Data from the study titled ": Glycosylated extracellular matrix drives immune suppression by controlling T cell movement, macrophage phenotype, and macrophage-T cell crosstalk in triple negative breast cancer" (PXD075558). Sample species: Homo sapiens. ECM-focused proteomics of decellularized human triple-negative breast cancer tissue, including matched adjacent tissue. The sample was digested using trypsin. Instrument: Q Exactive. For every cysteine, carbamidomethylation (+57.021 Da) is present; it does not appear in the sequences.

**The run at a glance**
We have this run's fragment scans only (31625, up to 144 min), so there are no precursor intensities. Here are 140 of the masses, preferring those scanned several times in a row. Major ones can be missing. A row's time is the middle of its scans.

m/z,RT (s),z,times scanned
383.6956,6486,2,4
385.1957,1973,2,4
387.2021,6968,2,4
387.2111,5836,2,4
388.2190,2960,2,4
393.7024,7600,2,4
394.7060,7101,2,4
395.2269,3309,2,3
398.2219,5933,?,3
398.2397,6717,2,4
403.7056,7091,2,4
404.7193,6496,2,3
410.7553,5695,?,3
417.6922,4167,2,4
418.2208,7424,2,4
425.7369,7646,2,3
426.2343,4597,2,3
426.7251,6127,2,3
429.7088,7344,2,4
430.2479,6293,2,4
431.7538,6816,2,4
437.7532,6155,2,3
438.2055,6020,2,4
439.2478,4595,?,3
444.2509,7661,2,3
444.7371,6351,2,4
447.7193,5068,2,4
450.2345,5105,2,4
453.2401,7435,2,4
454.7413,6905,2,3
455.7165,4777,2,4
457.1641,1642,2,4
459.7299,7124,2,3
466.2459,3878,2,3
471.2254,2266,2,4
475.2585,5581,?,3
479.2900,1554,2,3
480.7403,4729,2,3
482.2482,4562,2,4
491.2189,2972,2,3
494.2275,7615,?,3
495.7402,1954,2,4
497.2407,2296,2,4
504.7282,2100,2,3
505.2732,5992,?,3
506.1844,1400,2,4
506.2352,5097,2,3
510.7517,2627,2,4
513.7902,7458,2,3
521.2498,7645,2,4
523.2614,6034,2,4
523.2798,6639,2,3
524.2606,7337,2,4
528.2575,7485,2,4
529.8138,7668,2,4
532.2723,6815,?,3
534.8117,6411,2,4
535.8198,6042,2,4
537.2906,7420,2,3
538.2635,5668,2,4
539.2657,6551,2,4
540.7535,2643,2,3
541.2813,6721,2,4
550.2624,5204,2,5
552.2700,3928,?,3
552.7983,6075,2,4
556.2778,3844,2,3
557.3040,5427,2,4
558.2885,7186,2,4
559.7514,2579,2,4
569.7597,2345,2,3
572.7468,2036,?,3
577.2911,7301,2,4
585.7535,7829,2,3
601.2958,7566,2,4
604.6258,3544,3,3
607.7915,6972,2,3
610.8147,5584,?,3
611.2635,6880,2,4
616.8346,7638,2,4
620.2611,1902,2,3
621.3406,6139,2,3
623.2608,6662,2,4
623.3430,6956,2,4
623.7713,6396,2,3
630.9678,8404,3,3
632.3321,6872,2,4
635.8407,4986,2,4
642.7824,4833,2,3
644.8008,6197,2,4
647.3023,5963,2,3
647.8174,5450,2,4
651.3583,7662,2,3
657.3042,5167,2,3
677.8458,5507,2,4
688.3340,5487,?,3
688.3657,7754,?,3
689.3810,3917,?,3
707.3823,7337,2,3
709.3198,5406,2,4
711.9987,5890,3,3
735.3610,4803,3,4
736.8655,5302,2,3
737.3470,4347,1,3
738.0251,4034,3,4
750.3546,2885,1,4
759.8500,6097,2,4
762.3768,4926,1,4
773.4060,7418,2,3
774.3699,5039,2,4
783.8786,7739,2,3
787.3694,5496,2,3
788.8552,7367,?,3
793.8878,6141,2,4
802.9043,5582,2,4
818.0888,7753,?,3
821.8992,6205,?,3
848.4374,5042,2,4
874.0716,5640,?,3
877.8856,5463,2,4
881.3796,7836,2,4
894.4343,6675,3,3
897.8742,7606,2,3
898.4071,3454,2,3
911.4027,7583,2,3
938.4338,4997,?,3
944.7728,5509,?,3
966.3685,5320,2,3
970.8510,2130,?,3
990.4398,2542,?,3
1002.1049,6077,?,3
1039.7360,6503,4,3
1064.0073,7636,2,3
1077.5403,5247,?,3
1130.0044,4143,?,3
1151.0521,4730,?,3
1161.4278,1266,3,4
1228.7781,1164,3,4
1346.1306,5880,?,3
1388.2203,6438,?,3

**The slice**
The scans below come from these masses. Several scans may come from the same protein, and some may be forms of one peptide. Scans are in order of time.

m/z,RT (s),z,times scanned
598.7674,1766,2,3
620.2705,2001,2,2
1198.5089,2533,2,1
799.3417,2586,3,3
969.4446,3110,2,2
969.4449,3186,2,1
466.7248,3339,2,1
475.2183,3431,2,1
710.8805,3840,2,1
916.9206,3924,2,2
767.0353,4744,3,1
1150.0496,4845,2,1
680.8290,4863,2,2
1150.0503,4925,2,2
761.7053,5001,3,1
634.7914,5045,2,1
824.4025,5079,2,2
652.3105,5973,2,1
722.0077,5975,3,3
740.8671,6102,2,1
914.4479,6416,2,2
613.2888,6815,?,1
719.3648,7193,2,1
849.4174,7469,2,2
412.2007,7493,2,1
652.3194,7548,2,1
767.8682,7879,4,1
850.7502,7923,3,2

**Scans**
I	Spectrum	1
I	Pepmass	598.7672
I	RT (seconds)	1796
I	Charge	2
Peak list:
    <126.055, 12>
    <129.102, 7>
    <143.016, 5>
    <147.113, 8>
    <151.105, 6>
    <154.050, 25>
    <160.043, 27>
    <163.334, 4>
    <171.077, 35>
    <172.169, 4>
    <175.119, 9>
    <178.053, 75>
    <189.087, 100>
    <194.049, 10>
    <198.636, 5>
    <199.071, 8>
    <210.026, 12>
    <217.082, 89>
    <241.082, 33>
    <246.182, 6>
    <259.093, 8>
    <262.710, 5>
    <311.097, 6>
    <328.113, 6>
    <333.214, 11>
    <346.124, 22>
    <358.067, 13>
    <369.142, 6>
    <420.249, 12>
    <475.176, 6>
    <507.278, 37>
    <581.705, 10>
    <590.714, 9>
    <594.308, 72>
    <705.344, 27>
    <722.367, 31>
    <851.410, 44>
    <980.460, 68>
Putative peptide: SEEEQSSSSVK, firm, 99%
Source protein: Heterogeneous nuclear ribonucleoproteins C1/C2 (HNRNPC, P07910)
Fragment ions:
129.10  y1-18
147.11  y1
189.09  a2
199.07  b2-18
217.08  b2
241.08  int EE-18
246.18  y2
259.09  int EE
328.11  b3-18
333.21  y3
346.12  b3
420.25  y4
475.18  b4
507.28  y5
594.31  y6
705.34  y7-17
722.37  y7
851.41  y8
980.46  y9

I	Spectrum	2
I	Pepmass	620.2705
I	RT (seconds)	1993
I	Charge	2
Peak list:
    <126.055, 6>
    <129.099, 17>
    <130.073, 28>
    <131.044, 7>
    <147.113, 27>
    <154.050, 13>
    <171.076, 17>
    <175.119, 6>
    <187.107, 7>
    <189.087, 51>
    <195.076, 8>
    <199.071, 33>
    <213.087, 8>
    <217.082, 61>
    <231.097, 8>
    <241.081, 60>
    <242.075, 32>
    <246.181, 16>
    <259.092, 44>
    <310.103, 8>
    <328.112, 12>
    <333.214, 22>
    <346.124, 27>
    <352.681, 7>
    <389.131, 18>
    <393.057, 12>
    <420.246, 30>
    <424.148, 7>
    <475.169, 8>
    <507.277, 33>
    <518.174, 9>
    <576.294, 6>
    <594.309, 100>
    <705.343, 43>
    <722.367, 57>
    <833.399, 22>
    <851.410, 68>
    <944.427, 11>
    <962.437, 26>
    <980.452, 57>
Compared with scan 1, this peptide measures about 43.01 Da heavier. The peaks in common include that scan's y2, y3, y4, y5, y6, y7, y8 and y9. Moved by the same mass: scan 1's b3 to 389.13, b4 to 518.17.
Putative peptide: [+43.0058]-SEEEQSSSSVK, good, 90%
Source protein: Heterogeneous nuclear ribonucleoproteins C1/C2 (HNRNPC, P07910)
Fragment ions:
131.04  b1
147.11  y1
187.11  int SV
231.10  int EE-28
241.08  int EE-18
242.08  b2-18
246.18  y2
259.09  int EE
333.21  y3
352.68  y7-18^2
389.13  b3
420.25  y4
507.28  y5
518.17  b4
576.29  y6-18
594.31  y6
705.34  y7-17
722.37  y7
833.40  y8-18
851.41  y8
962.44  y9-18
980.45  y9

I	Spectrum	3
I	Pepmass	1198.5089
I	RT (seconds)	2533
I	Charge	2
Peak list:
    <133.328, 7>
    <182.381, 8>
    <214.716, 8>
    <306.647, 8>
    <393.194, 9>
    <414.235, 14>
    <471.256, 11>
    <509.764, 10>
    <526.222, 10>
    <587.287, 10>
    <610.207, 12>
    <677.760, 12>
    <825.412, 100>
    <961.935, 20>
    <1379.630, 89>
Putative peptide: GDDGEP[+15.9949]GQTGSP[+15.9949]GPTGEP[+15.9949]GPSGPP[+15.9949]GK, speculative, 30%
Source protein: Collagen alpha-1(V) chain (COL5A1, P20908), if the peptide is right
Fragment ions:
414.24  y4
471.26  y5
825.41  y9
961.94  y21^2
1379.63  y15

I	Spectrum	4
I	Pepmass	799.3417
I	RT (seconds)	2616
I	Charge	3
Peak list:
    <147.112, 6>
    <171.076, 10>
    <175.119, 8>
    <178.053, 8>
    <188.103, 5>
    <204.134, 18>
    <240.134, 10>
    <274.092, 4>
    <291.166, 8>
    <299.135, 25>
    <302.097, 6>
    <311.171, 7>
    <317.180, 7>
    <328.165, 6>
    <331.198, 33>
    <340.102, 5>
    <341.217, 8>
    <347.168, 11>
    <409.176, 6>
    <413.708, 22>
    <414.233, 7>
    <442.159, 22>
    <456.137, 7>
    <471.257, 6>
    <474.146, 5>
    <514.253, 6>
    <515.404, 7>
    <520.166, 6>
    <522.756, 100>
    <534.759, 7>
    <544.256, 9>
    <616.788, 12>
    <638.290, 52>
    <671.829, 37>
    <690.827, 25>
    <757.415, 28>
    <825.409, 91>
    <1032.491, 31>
Putative peptide: GDDGEP[+15.9949]GQTGSP[+15.9949]GPTGEP[+15.9949]GPSGPP[+15.9949]GK, speculative, 30%
Source protein: Collagen alpha-1(V) chain (COL5A1, P20908), if the peptide is right
Fragment ions:
147.11  y1
204.13  y2
299.14  int P[+15.9949]GQ
302.10  int DGE
317.18  y3
414.23  y4
456.14  b5-18
471.26  y5
474.15  b5
825.41  y9

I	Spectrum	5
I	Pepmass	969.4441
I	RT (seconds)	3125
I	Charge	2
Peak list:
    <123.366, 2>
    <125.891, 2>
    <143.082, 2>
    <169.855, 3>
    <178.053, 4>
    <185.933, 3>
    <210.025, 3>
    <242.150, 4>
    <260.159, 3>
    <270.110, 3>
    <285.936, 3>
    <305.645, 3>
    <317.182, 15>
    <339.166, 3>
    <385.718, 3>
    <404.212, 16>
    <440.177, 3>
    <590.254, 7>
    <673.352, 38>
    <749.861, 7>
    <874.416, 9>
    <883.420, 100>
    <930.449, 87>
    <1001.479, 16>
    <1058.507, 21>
Putative peptide: DGPP[+15.9949]GPAGNTGAP[+15.9949]GSP[+15.9949]GVSGP[+15.9949]K, tentative, 40%
Source protein: Collagen alpha-1(III) chain (COL3A1, P02461), if the peptide is right
Fragment ions:
242.15  y2-18
260.16  y2
270.11  b3
317.18  y3
339.17  int P[+15.9949]GPA
404.21  y4
440.18  b5
590.25  b7-18
673.35  y7
749.86  y17^2
874.42  y20-18^2
883.42  y20^2
930.45  y10
1001.48  y11
1058.51  y12

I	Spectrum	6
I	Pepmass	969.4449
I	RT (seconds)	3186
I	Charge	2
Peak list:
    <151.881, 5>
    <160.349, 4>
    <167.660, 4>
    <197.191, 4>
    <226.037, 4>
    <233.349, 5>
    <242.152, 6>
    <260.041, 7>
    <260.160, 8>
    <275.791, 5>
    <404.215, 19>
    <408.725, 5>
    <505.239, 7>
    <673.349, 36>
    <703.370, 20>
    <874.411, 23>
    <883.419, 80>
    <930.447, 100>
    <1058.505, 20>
Putative peptide: DGPP[+15.9949]GPAGNTGAP[+15.9949]GSP[+15.9949]GVSGP[+15.9949]K, speculative, 35%
Source protein: Collagen alpha-1(III) chain (COL3A1, P02461), if the peptide is right
Fragment ions:
260.16  y2
404.22  y4
673.35  y7
874.41  y20-18^2
883.42  y20^2
930.45  y10
1058.51  y12

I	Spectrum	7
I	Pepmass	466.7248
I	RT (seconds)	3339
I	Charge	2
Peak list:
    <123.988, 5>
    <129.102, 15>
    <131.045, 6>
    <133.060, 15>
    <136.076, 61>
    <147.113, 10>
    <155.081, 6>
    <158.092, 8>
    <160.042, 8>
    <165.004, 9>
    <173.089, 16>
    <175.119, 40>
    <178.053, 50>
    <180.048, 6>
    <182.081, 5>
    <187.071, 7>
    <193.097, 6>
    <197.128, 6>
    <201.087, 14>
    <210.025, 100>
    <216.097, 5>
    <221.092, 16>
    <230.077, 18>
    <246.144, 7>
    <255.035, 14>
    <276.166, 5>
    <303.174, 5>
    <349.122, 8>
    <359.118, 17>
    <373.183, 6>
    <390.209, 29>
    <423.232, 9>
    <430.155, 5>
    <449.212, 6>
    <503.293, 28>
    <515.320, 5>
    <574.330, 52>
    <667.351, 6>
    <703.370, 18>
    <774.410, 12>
Putative peptide: [+43.0058]-DAEALSQR, good, 90%
Source protein: Myosin-10 (MYH10, P35580)
Fragment ions:
131.05  a1
158.09  y1-17
175.12  y1
230.08  b2
303.17  y2
359.12  b3
373.18  y3-17
390.21  y3
430.16  b4
503.29  y4
574.33  y5
703.37  y6
774.41  y7

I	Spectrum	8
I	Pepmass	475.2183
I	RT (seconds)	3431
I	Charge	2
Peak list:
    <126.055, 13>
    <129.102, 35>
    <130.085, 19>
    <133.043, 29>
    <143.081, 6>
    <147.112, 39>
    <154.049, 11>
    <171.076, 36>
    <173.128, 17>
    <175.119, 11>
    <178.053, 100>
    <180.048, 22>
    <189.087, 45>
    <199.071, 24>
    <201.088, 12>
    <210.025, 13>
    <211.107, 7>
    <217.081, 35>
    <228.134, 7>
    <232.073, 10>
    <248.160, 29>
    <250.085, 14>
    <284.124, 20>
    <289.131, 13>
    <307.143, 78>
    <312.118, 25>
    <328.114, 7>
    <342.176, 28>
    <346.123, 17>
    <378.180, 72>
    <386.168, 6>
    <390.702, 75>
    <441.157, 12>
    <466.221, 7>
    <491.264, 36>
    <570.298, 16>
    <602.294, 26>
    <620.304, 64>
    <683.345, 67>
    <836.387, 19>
Putative peptide: [+42.0106]-ASEELACK, firm, 99%
Source protein: EF-hand domain-containing protein D1 (EFHD1, Q9BUP0)
Fragment ions:
129.10  y1-18
130.09  y1-17
133.04  imm(C(cam))
147.11  y1
201.09  b2
289.13  y2-18
307.14  y2
312.12  b3-18
328.11  int SEE-18
346.12  int SEE
378.18  y3
441.16  b4-18
491.26  y4
602.29  y5-18
620.30  y5
836.39  y7

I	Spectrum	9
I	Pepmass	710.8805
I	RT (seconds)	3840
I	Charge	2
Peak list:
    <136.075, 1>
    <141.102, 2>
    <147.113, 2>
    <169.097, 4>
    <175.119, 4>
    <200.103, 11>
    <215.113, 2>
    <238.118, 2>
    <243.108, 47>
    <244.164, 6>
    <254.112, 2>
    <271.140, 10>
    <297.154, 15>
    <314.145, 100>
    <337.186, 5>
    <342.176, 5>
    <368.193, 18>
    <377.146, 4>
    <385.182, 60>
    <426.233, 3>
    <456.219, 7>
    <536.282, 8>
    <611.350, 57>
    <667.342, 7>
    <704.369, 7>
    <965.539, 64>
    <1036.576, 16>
Putative peptide: [+43.0058]-AQAAAPASVPAQAPK, good, 90%
Source protein: Large ribosomal subunit protein eL29 (RPL29, P47914)
Fragment ions:
141.10  int AP-28
147.11  y1
169.10  int AP
200.10  int QA
215.11  a2
243.11  b2
244.16  y2
271.14  int QAA
297.15  int PAQ
314.15  b3
342.18  int QAAA
368.19  int PAQA
385.18  b4
426.23  y4-17
456.22  b5
611.35  y6
965.54  y10
1036.58  y11

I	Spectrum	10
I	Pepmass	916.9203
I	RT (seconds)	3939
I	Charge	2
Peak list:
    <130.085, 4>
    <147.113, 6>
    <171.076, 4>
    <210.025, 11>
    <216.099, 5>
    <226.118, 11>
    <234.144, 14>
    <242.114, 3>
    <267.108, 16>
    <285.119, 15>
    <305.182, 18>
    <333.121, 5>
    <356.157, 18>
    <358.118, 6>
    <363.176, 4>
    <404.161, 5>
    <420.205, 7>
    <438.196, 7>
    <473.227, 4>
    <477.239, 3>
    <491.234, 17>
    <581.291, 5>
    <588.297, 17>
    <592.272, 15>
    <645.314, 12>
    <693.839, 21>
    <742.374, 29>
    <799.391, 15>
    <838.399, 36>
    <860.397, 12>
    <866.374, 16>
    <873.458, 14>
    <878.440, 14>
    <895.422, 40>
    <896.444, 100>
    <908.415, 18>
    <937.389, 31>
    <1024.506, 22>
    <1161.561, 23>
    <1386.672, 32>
Putative peptide: [+43.0058]-ATCAPQHGAPGPGPADASK, good, 85%
Source protein: Filamin-A (FLNA, P21333)
Fragment ions:
130.09  y1-17
147.11  y1
216.10  b2
226.12  int PQ
234.14  y2
305.18  y3
333.12  int TCA
358.12  b3-18
363.18  int PQH
420.21  y4
438.20  int PGPAD
473.23  y5-18
491.23  int PQHGA
581.29  y13^2
588.30  y6
645.31  y7
693.84  y15^2
742.37  y8
799.39  y9
878.44  y10-18
896.44  y10
908.42  prec-17^2
937.39  b9
1024.51  y12
1161.56  y13
1386.67  y15

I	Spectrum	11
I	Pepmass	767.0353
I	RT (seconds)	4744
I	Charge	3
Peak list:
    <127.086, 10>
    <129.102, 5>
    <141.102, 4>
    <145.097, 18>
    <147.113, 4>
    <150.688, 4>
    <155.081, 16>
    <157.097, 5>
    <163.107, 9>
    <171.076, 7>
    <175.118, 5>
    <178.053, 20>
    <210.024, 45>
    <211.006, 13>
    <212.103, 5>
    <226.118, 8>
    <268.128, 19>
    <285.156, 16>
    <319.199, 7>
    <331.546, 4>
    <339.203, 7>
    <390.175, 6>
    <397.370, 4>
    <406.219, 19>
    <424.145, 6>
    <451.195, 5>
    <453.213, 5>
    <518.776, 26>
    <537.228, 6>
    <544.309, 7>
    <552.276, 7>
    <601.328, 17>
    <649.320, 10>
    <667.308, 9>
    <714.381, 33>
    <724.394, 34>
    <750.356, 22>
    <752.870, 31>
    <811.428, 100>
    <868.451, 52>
Putative peptide: GEGGPP[+15.9949]GVAGPP[+15.9949]GGSGPAGPP[+15.9949]GP[+15.9949]QGVK, speculative, 35%
Source protein: Collagen alpha-1(III) chain (COL3A1, P02461), if the peptide is right
Fragment ions:
127.09  int GP-28
129.10  y1-18
147.11  y1
155.08  int GP
157.10  int GV
171.08  int P[+15.9949]G
212.10  int GGP
226.12  int AGP
268.13  int GPP[+15.9949]
285.16  int QGV
406.22  y8^2
518.78  y11^2
544.31  y5
601.33  y6
667.31  b8
714.38  y7
752.87  y17^2
811.43  y8
868.45  y9

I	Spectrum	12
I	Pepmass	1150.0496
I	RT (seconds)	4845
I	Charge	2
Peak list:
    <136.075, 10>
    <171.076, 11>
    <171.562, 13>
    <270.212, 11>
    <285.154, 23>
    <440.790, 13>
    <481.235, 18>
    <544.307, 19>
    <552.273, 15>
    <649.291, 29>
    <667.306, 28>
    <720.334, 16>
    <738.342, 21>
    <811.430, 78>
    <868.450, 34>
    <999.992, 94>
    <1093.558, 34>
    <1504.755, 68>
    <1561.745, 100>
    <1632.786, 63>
Putative peptide: GEGGPP[+15.9949]GVAGPP[+15.9949]GGSGPAGPP[+15.9949]GP[+15.9949]QGVK, speculative, 30%
Source protein: Collagen alpha-1(III) chain (COL3A1, P02461), if the peptide is right
Fragment ions:
171.08  int P[+15.9949]G
285.15  int QGV
544.31  y5
649.29  b8-18
667.31  b8
720.33  b9-18
738.34  b9
811.43  y8
868.45  y9
999.99  y23^2
1093.56  y12
1504.76  y17
1561.75  y18
1632.79  y19

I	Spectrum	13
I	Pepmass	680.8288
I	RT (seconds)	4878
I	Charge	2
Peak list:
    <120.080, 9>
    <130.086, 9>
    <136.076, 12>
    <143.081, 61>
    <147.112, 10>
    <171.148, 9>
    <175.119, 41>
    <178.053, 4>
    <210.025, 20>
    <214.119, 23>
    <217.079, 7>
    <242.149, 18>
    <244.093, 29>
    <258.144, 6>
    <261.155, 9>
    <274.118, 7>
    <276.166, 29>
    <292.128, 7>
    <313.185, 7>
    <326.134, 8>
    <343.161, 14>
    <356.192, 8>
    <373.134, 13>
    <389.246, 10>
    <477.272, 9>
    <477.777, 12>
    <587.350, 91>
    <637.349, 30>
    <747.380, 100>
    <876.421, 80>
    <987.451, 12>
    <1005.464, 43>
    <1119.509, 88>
Putative peptide: [+43.0058]-VVNEECPTITR, good, 85%
Source protein: Adipocyte enhancer-binding protein 1 (AEBP1, Q8IUX7)
Fragment ions:
143.08  b1
175.12  y1
214.12  int VN
242.15  b2
244.09  int NE
276.17  y2
343.16  int VNE
356.19  b3
373.13  int NEE
389.25  y3
587.35  y5
747.38  y6
876.42  y7
987.45  y8-18
1005.46  y8
1119.51  y9

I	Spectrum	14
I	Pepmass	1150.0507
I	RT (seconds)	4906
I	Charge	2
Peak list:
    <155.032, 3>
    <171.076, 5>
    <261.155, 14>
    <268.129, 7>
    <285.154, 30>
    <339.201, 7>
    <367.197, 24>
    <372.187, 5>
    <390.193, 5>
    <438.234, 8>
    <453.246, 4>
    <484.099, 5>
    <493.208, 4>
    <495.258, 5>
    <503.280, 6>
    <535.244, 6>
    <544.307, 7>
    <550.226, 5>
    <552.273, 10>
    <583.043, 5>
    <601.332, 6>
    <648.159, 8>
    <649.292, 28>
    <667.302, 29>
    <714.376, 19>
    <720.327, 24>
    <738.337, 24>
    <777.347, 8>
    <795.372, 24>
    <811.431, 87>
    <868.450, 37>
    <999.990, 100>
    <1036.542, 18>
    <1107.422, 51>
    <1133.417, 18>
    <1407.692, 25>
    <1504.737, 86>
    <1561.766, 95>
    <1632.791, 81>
Putative peptide: GEGGPP[+15.9949]GVAGPP[+15.9949]GGSGPAGPP[+15.9949]GP[+15.9949]QGVK, speculative, 35%
Source protein: Collagen alpha-1(III) chain (COL3A1, P02461), if the peptide is right
Fragment ions:
171.08  int P[+15.9949]G
268.13  int GPP[+15.9949]
285.15  int QGV
367.20  int PP[+15.9949]GV
438.23  int PP[+15.9949]GVA
493.21  b6-18
495.26  int PP[+15.9949]GVAG
544.31  y5
550.23  b7-18
601.33  y6
649.29  b8-18
667.30  b8
714.38  y7
720.33  b9-18
738.34  b9
777.35  b10-18
795.37  b10
811.43  y8
868.45  y9
999.99  y23^2
1036.54  y11
1407.69  y16
1504.74  y17
1561.77  y18
1632.79  y19

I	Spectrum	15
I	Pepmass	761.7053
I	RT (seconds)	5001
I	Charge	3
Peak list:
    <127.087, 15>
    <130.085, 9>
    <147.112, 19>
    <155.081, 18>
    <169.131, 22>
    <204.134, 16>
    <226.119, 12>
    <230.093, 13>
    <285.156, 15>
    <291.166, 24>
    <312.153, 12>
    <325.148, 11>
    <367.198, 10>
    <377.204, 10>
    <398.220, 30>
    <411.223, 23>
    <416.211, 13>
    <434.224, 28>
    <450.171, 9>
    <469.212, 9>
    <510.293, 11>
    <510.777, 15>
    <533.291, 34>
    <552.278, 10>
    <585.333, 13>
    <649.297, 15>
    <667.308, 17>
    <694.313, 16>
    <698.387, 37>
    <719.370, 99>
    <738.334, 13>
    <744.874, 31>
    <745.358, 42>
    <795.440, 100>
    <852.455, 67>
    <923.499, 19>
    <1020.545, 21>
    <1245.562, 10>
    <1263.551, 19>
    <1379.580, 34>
Putative peptide: GEGGPP[+15.9949]GVAGPP[+15.9949]GGSGPAGPP[+15.9949]GPQGVK, speculative, 35%
Source protein: Collagen alpha-1(III) chain (COL3A1, P02461), if the peptide is right
Fragment ions:
127.09  int GP-28
130.09  y1-17
147.11  y1
155.08  int GP
226.12  int PQ
285.16  int QGV
325.15  int GGPP[+15.9949]
367.20  int PP[+15.9949]GV
398.22  y8^2
510.78  y11^2
552.28  int P[+15.9949]GPQGV
585.33  y6
649.30  b8-18
667.31  b8
698.39  y7
738.33  b9
744.87  y17^2
795.44  y8
852.46  y9
923.50  y10
1020.55  y11
1245.56  b16-18
1263.55  b16

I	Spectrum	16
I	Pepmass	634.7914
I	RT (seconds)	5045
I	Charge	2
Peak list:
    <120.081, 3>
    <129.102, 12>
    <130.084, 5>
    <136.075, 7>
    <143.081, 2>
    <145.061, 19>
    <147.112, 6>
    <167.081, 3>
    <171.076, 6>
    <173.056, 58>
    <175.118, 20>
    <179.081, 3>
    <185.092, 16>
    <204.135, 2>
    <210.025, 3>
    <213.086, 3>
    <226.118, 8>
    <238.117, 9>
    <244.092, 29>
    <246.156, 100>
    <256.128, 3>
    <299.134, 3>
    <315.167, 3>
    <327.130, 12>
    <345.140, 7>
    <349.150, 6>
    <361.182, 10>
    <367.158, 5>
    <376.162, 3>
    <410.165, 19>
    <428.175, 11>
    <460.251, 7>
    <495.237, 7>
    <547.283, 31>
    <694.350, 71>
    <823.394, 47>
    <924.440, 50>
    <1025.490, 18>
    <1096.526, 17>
Putative peptide: [+43.0058]-EATTEFSVDAR, good, 90%
Source protein: Filamin-A (FLNA, P21333)
Fragment ions:
120.08  imm(F)
145.06  a1
173.06  b1
175.12  y1
244.09  b2
246.16  y2
327.13  b3-18
345.14  b3
361.18  y3
428.18  b4-18
460.25  y4
547.28  y5
694.35  y6
823.39  y7
924.44  y8
1025.49  y9
1096.53  y10

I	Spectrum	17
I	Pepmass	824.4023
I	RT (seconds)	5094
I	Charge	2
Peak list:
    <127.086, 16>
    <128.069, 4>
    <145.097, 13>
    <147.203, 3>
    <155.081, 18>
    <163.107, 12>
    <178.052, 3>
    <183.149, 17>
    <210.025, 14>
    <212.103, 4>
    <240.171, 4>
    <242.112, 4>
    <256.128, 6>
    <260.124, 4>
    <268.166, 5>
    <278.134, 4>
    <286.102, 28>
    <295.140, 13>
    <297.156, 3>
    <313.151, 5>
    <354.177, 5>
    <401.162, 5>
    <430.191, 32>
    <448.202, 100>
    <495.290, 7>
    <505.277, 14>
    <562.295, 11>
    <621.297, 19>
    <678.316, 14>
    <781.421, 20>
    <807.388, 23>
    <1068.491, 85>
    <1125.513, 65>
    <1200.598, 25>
Putative peptide: no peptide assigned

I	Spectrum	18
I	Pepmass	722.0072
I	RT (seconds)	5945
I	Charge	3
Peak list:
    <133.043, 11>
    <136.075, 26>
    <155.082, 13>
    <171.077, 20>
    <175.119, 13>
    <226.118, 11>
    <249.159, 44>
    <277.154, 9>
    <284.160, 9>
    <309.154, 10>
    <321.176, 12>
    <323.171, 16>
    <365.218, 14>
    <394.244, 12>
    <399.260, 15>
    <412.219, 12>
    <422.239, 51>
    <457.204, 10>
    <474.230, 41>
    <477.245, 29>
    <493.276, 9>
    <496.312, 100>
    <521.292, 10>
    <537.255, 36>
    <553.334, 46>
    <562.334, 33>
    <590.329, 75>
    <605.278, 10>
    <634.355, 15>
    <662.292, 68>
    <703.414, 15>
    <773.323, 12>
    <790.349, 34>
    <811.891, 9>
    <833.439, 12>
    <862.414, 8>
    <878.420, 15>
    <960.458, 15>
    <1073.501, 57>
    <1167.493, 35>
Putative peptide: GAAGPP[+15.9949]GPP[+15.9949]GAAGTP[+15.9949]GLQGMP[+15.9949]GER, speculative, 30%
Source protein: Collagen alpha-1(III) chain (COL3A1, P02461), if the peptide is right
Fragment ions:
175.12  y1
226.12  int AGP
284.16  int P[+15.9949]GL
412.22  int P[+15.9949]GLQ
457.20  y4-17
474.23  y4
537.26  y10^2
662.29  y6
773.32  y7-17
790.35  y7
811.89  y17-18^2
960.46  y9
1073.50  y10

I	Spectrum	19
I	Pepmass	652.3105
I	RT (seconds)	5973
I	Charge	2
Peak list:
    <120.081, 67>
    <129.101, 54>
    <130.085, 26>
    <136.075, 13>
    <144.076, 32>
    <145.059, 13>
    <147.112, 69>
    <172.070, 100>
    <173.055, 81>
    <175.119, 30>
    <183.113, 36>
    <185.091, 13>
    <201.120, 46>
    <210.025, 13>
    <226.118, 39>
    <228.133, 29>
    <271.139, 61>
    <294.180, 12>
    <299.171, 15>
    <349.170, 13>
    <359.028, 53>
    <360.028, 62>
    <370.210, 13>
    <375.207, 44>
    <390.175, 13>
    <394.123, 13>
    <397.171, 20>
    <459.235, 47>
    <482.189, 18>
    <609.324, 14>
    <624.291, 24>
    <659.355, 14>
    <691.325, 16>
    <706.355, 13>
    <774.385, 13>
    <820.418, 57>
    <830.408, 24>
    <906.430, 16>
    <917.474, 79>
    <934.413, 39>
Putative peptide: [+43.0058]-QVVCDLGNPMK, good, 90%
Source protein: Integrin alpha-V (ITGAV, P06756)
Fragment ions:
129.10  y1-18
130.09  y1-17
144.08  a1
147.11  y1
172.07  b1
271.14  b2
370.21  b3
375.21  y3
659.36  y6
774.39  y7
934.41  y8

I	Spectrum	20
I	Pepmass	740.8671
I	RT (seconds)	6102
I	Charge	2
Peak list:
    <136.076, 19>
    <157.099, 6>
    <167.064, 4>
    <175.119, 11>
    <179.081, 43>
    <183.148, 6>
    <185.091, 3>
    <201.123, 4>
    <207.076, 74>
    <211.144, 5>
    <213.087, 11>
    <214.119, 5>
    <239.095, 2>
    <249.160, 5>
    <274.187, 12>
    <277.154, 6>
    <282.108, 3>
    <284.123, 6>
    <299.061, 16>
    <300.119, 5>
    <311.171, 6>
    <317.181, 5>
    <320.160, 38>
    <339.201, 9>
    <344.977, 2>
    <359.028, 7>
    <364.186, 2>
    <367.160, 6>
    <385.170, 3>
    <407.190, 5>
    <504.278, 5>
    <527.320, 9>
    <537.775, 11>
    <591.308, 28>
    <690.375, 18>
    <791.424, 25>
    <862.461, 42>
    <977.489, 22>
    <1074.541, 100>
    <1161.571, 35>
Putative peptide: [+43.0058]-YLSPDATVSTEVR, good, 90%
Source protein: Adipocyte enhancer-binding protein 1 (AEBP1, Q8IUX7)
Fragment ions:
136.08  imm(Y)
175.12  y1
179.08  a1
185.09  int SP
201.12  int LS
207.08  b1
213.09  int PD
274.19  y2
282.11  int SPD-18
284.12  int PDA
300.12  int SPD
320.16  b2
385.17  int PDAT
407.19  b3
504.28  y4
537.78  y10^2
591.31  y5
690.38  y6
791.42  y7
862.46  y8
977.49  y9
1074.54  y10
1161.57  y11

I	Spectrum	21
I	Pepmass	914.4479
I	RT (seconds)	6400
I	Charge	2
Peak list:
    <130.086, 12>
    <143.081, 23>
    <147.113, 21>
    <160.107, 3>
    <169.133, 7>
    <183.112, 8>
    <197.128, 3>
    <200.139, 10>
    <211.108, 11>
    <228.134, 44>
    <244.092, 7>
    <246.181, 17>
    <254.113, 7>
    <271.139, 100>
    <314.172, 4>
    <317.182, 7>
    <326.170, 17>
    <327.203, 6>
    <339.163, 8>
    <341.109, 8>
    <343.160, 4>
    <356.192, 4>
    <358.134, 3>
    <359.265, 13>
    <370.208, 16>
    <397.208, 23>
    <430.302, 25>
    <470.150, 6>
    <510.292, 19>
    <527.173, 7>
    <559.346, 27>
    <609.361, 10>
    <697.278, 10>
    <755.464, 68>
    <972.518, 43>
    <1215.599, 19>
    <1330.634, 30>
Putative peptide: [+43.0058]-VQVQDNEGCPVEALVK, fair, 75%
Source protein: Filamin-A (FLNA, P21333), if the peptide is right
Fragment ions:
130.09  y1-17
143.08  b1
147.11  y1
169.13  int PV-28
197.13  int PV
200.14  int QV-28
228.13  int QV
244.09  int QD
246.18  y2
254.11  b2-17
271.14  b2
314.17  int EAL
326.17  int PVE
343.16  int VQD
356.19  int QVQ
358.13  int QDN
359.27  y3
370.21  b3
397.21  int PVEA
430.30  y4
510.29  int PVEAL
559.35  y5
609.36  int PVEALV
755.46  y7
972.52  y9
1215.60  y11
1330.63  y12

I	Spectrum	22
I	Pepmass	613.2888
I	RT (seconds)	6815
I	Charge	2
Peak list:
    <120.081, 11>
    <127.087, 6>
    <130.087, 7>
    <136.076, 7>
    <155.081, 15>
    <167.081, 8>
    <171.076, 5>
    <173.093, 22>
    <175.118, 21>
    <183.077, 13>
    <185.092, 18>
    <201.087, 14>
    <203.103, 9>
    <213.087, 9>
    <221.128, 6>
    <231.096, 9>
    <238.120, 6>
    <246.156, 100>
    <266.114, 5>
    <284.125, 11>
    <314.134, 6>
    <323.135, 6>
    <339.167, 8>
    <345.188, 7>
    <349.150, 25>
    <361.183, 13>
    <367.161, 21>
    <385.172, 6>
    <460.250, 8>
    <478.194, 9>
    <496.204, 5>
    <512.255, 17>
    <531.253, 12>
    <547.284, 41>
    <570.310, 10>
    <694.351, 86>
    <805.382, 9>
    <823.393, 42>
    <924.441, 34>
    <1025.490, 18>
Against scan 16, the neutral mass is about 43.01 Da lighter. The peaks in common include scan 16's y2, y3, y4, y5, y6, y7, y8 and y9. Moved by the same mass: that scan's b2 to 201.09.
Putative peptide: EATTEFSVDAR, firm, 99%
Source protein: Filamin-A (FLNA, P21333)
Fragment ions:
120.08  imm(F)
173.09  a2
175.12  y1
183.08  b2-18
185.09  int TT-18
201.09  b2
203.10  int TT
213.09  int TE-18
231.10  int TE
246.16  y2
284.13  b3-18
339.17  y6-17^2
361.18  y3
385.17  b4-18
460.25  y4
547.28  y5
694.35  y6
805.38  y7-18
823.39  y7
924.44  y8
1025.49  y9

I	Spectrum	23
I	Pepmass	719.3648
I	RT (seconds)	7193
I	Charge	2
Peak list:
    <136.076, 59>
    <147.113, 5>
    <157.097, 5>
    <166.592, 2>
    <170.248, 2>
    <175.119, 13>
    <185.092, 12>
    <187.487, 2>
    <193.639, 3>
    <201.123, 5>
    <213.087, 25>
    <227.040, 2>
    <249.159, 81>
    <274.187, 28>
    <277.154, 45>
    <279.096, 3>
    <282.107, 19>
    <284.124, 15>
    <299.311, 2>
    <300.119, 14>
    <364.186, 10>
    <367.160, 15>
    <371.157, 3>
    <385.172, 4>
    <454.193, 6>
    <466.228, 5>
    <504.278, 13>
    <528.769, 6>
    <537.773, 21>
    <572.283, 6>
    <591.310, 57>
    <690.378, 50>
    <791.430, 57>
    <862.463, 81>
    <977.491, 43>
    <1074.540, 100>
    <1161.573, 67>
Against scan 20, this peptide measures about 43.00 Da lighter. Recurring here: scan 20's y5, y6, y7, y8, y9, y10, y10^2 and y11. Shifted by that mass: scan 20's b2 to 277.15, b3 to 364.19.
Putative peptide: YLSPDATVSTEVR, firm, 99%
Source protein: Adipocyte enhancer-binding protein 1 (AEBP1, Q8IUX7)
Fragment ions:
136.08  imm(Y)
157.10  int SP-28
175.12  y1
185.09  int SP
201.12  int LS
213.09  int PD
249.16  a2
274.19  y2
277.15  b2
282.11  int SPD-18
284.12  int PDA
300.12  int SPD
364.19  b3
371.16  int SPDA
385.17  int PDAT
504.28  y4
528.77  y10-18^2
537.77  y10^2
572.28  y11-18^2
591.31  y5
690.38  y6
791.43  y7
862.46  y8
977.49  y9
1074.54  y10
1161.57  y11

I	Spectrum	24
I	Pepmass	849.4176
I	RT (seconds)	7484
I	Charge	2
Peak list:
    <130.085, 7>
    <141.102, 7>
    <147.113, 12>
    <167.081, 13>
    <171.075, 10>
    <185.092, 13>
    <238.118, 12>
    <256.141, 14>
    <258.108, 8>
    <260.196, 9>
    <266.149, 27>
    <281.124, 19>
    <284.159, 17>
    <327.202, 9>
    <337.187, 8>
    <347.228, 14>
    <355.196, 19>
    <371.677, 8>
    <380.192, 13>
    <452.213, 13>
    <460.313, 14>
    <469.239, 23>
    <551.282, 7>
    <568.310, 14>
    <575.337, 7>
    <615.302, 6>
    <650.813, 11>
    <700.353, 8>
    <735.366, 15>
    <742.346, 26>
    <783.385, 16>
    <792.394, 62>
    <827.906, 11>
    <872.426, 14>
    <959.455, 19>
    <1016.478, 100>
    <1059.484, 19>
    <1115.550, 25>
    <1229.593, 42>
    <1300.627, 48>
Putative peptide: [+43.0058]-APSVANVGSHCDLSLK, good, 90%
Source protein: Filamin-A (FLNA, P21333)
Fragment ions:
130.09  y1-17
147.11  y1
167.08  int PS-18
185.09  int PS
260.20  y2
266.15  int PSV-18
281.12  b3-18
284.16  int PSV
347.23  y3
355.20  int PSVA
380.19  b4-18
460.31  y4
469.24  b5
568.31  int PSVANV
575.34  y5
615.30  y11^2
650.81  y12^2
700.35  y13^2
735.37  y6
783.39  y15-18^2
792.39  y15^2
872.43  y7
959.46  y8
1016.48  y9
1115.55  y10
1229.59  y11
1300.63  y12

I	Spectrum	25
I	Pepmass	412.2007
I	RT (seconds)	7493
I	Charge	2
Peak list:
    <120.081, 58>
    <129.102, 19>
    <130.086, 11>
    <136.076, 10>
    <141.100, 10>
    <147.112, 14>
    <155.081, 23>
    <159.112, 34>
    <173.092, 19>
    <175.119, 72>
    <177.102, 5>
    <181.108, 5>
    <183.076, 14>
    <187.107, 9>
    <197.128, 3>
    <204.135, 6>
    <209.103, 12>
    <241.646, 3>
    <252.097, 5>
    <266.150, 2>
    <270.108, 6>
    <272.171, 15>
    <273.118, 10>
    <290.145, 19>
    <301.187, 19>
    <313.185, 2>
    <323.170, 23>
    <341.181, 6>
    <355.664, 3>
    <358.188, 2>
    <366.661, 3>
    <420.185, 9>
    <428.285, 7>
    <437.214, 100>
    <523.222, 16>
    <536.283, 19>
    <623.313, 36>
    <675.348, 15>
Putative peptide: EASVFDR, firm, 98%
Source protein: Matrix-remodeling-associated protein 5 (MXRA5, Q9NR99)
Fragment ions:
120.08  imm(F)
159.11  int SV-28
173.09  a2
175.12  y1
183.08  b2-18
187.11  int SV
270.11  b3-18
273.12  y2-17
290.15  y2
420.19  y3-17
437.21  y3
536.28  y4
623.31  y5

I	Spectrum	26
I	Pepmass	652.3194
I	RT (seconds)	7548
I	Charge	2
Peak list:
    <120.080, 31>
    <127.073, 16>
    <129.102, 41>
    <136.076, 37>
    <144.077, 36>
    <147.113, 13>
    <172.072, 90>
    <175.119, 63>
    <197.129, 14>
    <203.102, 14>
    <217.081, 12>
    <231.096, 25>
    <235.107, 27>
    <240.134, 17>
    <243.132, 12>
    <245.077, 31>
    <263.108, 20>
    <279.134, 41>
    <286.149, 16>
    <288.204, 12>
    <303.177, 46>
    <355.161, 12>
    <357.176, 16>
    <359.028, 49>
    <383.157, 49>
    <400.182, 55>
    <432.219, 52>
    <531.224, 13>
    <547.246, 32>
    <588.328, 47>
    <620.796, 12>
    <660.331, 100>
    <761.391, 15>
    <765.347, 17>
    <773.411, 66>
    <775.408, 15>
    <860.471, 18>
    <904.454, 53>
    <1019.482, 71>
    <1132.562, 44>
Putative peptide: [+43.0058]-QLDMILDEQR, good, 90%
Source protein: Protein ERGIC-53 (LMAN1, P49257)
Fragment ions:
144.08  a1
172.07  b1
175.12  y1
217.08  int DE-28
245.08  int DE
286.15  y2-17
303.18  y2
383.16  b3-17
400.18  b3
432.22  y3
531.22  b4
547.25  y4
660.33  y5
773.41  y6
904.45  y7
1019.48  y8
1132.56  y9

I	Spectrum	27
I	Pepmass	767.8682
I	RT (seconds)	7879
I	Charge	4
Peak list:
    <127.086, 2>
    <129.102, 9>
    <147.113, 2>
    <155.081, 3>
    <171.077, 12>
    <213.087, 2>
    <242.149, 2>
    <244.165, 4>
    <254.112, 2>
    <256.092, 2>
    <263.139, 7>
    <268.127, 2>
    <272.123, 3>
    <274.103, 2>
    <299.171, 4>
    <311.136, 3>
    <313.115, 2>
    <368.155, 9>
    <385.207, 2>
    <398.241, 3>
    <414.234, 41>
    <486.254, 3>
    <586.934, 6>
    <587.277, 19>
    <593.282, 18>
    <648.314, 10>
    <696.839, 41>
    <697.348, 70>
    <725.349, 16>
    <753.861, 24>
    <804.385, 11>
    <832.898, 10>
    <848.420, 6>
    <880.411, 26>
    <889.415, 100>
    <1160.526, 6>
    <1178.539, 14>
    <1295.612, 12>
Putative peptide: GDTGPP[+15.9949]GPQGLQGLP[+15.9949]GTGGPP[+15.9949]GENGKPGEP[+15.9949]GPK, speculative, 30%
Source protein: Collagen alpha-1(III) chain (COL3A1, P02461), if the peptide is right
Fragment ions:
127.09  int GP-28
129.10  y1-18
147.11  y1
155.08  int GP
171.08  int P[+15.9949]G
242.15  int LQ
244.17  y2
254.11  int P[+15.9949]GT-18
256.09  b3-18
263.14  y5-18^2
268.13  int GPP[+15.9949]
272.12  int P[+15.9949]GT
274.10  b3
299.17  int QGL
313.12  b4-18
385.21  int LP[+15.9949]GT
414.23  y4
593.28  y19^3
648.31  y13^2
696.84  y14^2
697.35  y7
725.35  y15^2
753.86  y16^2
804.39  y17^2
832.90  y18^2
880.41  y19-18^2
889.42  y19^2
1160.53  b13-18
1178.54  b13
1295.61  y13

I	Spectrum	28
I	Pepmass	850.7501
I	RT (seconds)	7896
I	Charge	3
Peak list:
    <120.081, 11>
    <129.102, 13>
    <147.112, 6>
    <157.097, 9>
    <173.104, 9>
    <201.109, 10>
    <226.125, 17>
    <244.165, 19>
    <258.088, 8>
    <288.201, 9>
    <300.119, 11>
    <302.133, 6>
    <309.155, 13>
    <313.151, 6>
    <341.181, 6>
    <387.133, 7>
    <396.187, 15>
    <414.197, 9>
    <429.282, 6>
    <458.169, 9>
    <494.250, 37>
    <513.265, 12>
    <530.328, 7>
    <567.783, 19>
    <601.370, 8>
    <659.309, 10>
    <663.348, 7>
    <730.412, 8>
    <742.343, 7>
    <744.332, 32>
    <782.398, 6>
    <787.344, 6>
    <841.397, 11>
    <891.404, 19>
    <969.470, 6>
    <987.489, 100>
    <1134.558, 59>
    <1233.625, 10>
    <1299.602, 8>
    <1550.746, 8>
Putative peptide: SPQTVSVTAETDTVFPCEATGKPK, firm, 99%
Source protein: Matrix-remodeling-associated protein 5 (MXRA5, Q9NR99)
Fragment ions:
120.08  imm(F)
129.10  y1-18
147.11  y1
157.10  a2
244.17  y2
258.09  int PC
302.13  int TAE
313.15  b3
387.13  int PCE
396.19  b4-18
414.20  b4
429.28  y4
458.17  int PCEA
494.25  y9^2
513.27  b5
530.33  y5
567.78  y10^2
601.37  y6
730.41  y7
782.40  b8-18
969.47  y9-18
987.49  y9
1134.56  y10
1233.63  y11
1299.60  b13-18
1550.75  y14

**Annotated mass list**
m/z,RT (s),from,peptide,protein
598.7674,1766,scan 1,SEEEQSSSSVK,HNRNPC
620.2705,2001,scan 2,[+43.0058]-SEEEQSSSSVK,HNRNPC
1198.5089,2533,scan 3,GDDGEP[+15.9949]GQTGSP[+15.9949]GPTGEP[+15.9949]GPSGPP[+15.9949]GK (only a guess),"COL5A1, if the peptide is right"
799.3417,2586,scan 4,GDDGEP[+15.9949]GQTGSP[+15.9949]GPTGEP[+15.9949]GPSGPP[+15.9949]GK (only a guess),"COL5A1, if the peptide is right"
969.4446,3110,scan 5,DGPP[+15.9949]GPAGNTGAP[+15.9949]GSP[+15.9949]GVSGP[+15.9949]K (only a guess),"COL3A1, if the peptide is right"
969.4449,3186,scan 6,DGPP[+15.9949]GPAGNTGAP[+15.9949]GSP[+15.9949]GVSGP[+15.9949]K (only a guess),"COL3A1, if the peptide is right"
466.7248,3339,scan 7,[+43.0058]-DAEALSQR,MYH10
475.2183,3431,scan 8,[+42.0106]-ASEELACK,EFHD1
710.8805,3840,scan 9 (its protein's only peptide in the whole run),[+43.0058]-AQAAAPASVPAQAPK,RPL29 (rests on one peptide)
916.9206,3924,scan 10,[+43.0058]-ATCAPQHGAPGPGPADASK,FLNA
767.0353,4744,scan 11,GEGGPP[+15.9949]GVAGPP[+15.9949]GGSGPAGPP[+15.9949]GP[+15.9949]QGVK (only a guess),"COL3A1, if the peptide is right"
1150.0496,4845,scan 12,GEGGPP[+15.9949]GVAGPP[+15.9949]GGSGPAGPP[+15.9949]GP[+15.9949]QGVK (only a guess),"COL3A1, if the peptide is right"
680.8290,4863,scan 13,[+43.0058]-VVNEECPTITR,AEBP1
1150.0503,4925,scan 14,GEGGPP[+15.9949]GVAGPP[+15.9949]GGSGPAGPP[+15.9949]GP[+15.9949]QGVK (only a guess),"COL3A1, if the peptide is right"
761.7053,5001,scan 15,GEGGPP[+15.9949]GVAGPP[+15.9949]GGSGPAGPP[+15.9949]GPQGVK (only a guess),"COL3A1, if the peptide is right"
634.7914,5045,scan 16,[+43.0058]-EATTEFSVDAR,FLNA
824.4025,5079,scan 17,not assigned,-
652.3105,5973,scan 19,[+43.0058]-QVVCDLGNPMK,ITGAV
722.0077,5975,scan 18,GAAGPP[+15.9949]GPP[+15.9949]GAAGTP[+15.9949]GLQGMP[+15.9949]GER (only a guess),"COL3A1, if the peptide is right"
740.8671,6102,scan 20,[+43.0058]-YLSPDATVSTEVR,AEBP1
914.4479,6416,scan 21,[+43.0058]-VQVQDNEGCPVEALVK (uncertain),"FLNA, if the peptide is right"
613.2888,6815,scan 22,EATTEFSVDAR,FLNA
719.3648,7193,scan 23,YLSPDATVSTEVR,AEBP1
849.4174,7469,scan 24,[+43.0058]-APSVANVGSHCDLSLK,FLNA
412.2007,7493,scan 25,EASVFDR,MXRA5
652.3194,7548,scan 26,[+43.0058]-QLDMILDEQR,LMAN1
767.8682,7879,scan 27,GDTGPP[+15.9949]GPQGLQGLP[+15.9949]GTGGPP[+15.9949]GENGKPGEP[+15.9949]GPK (only a guess),"COL3A1, if the peptide is right"
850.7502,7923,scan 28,SPQTVSVTAETDTVFPCEATGKPK,MXRA5

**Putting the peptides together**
- Scans 10, 16, 22 and 24: 3 peptides of Filamin-A (FLNA, P21333). These scans cover residues 1273-1283, 2150-2165 and 2541-2559 of its 2647 residues. Scan 21 may belong here too.
- Scans 13, 20 and 23: 2 peptides of Adipocyte enhancer-binding protein 1 (AEBP1, Q8IUX7). These scans cover residues 576-586 and 733-745 of its 1158 residues.
- Scans 25 and 28: 2 peptides of Matrix-remodeling-associated protein 5 (MXRA5, Q9NR99). These scans cover residues 1859-1882 and 2700-2706 of its 2828 residues.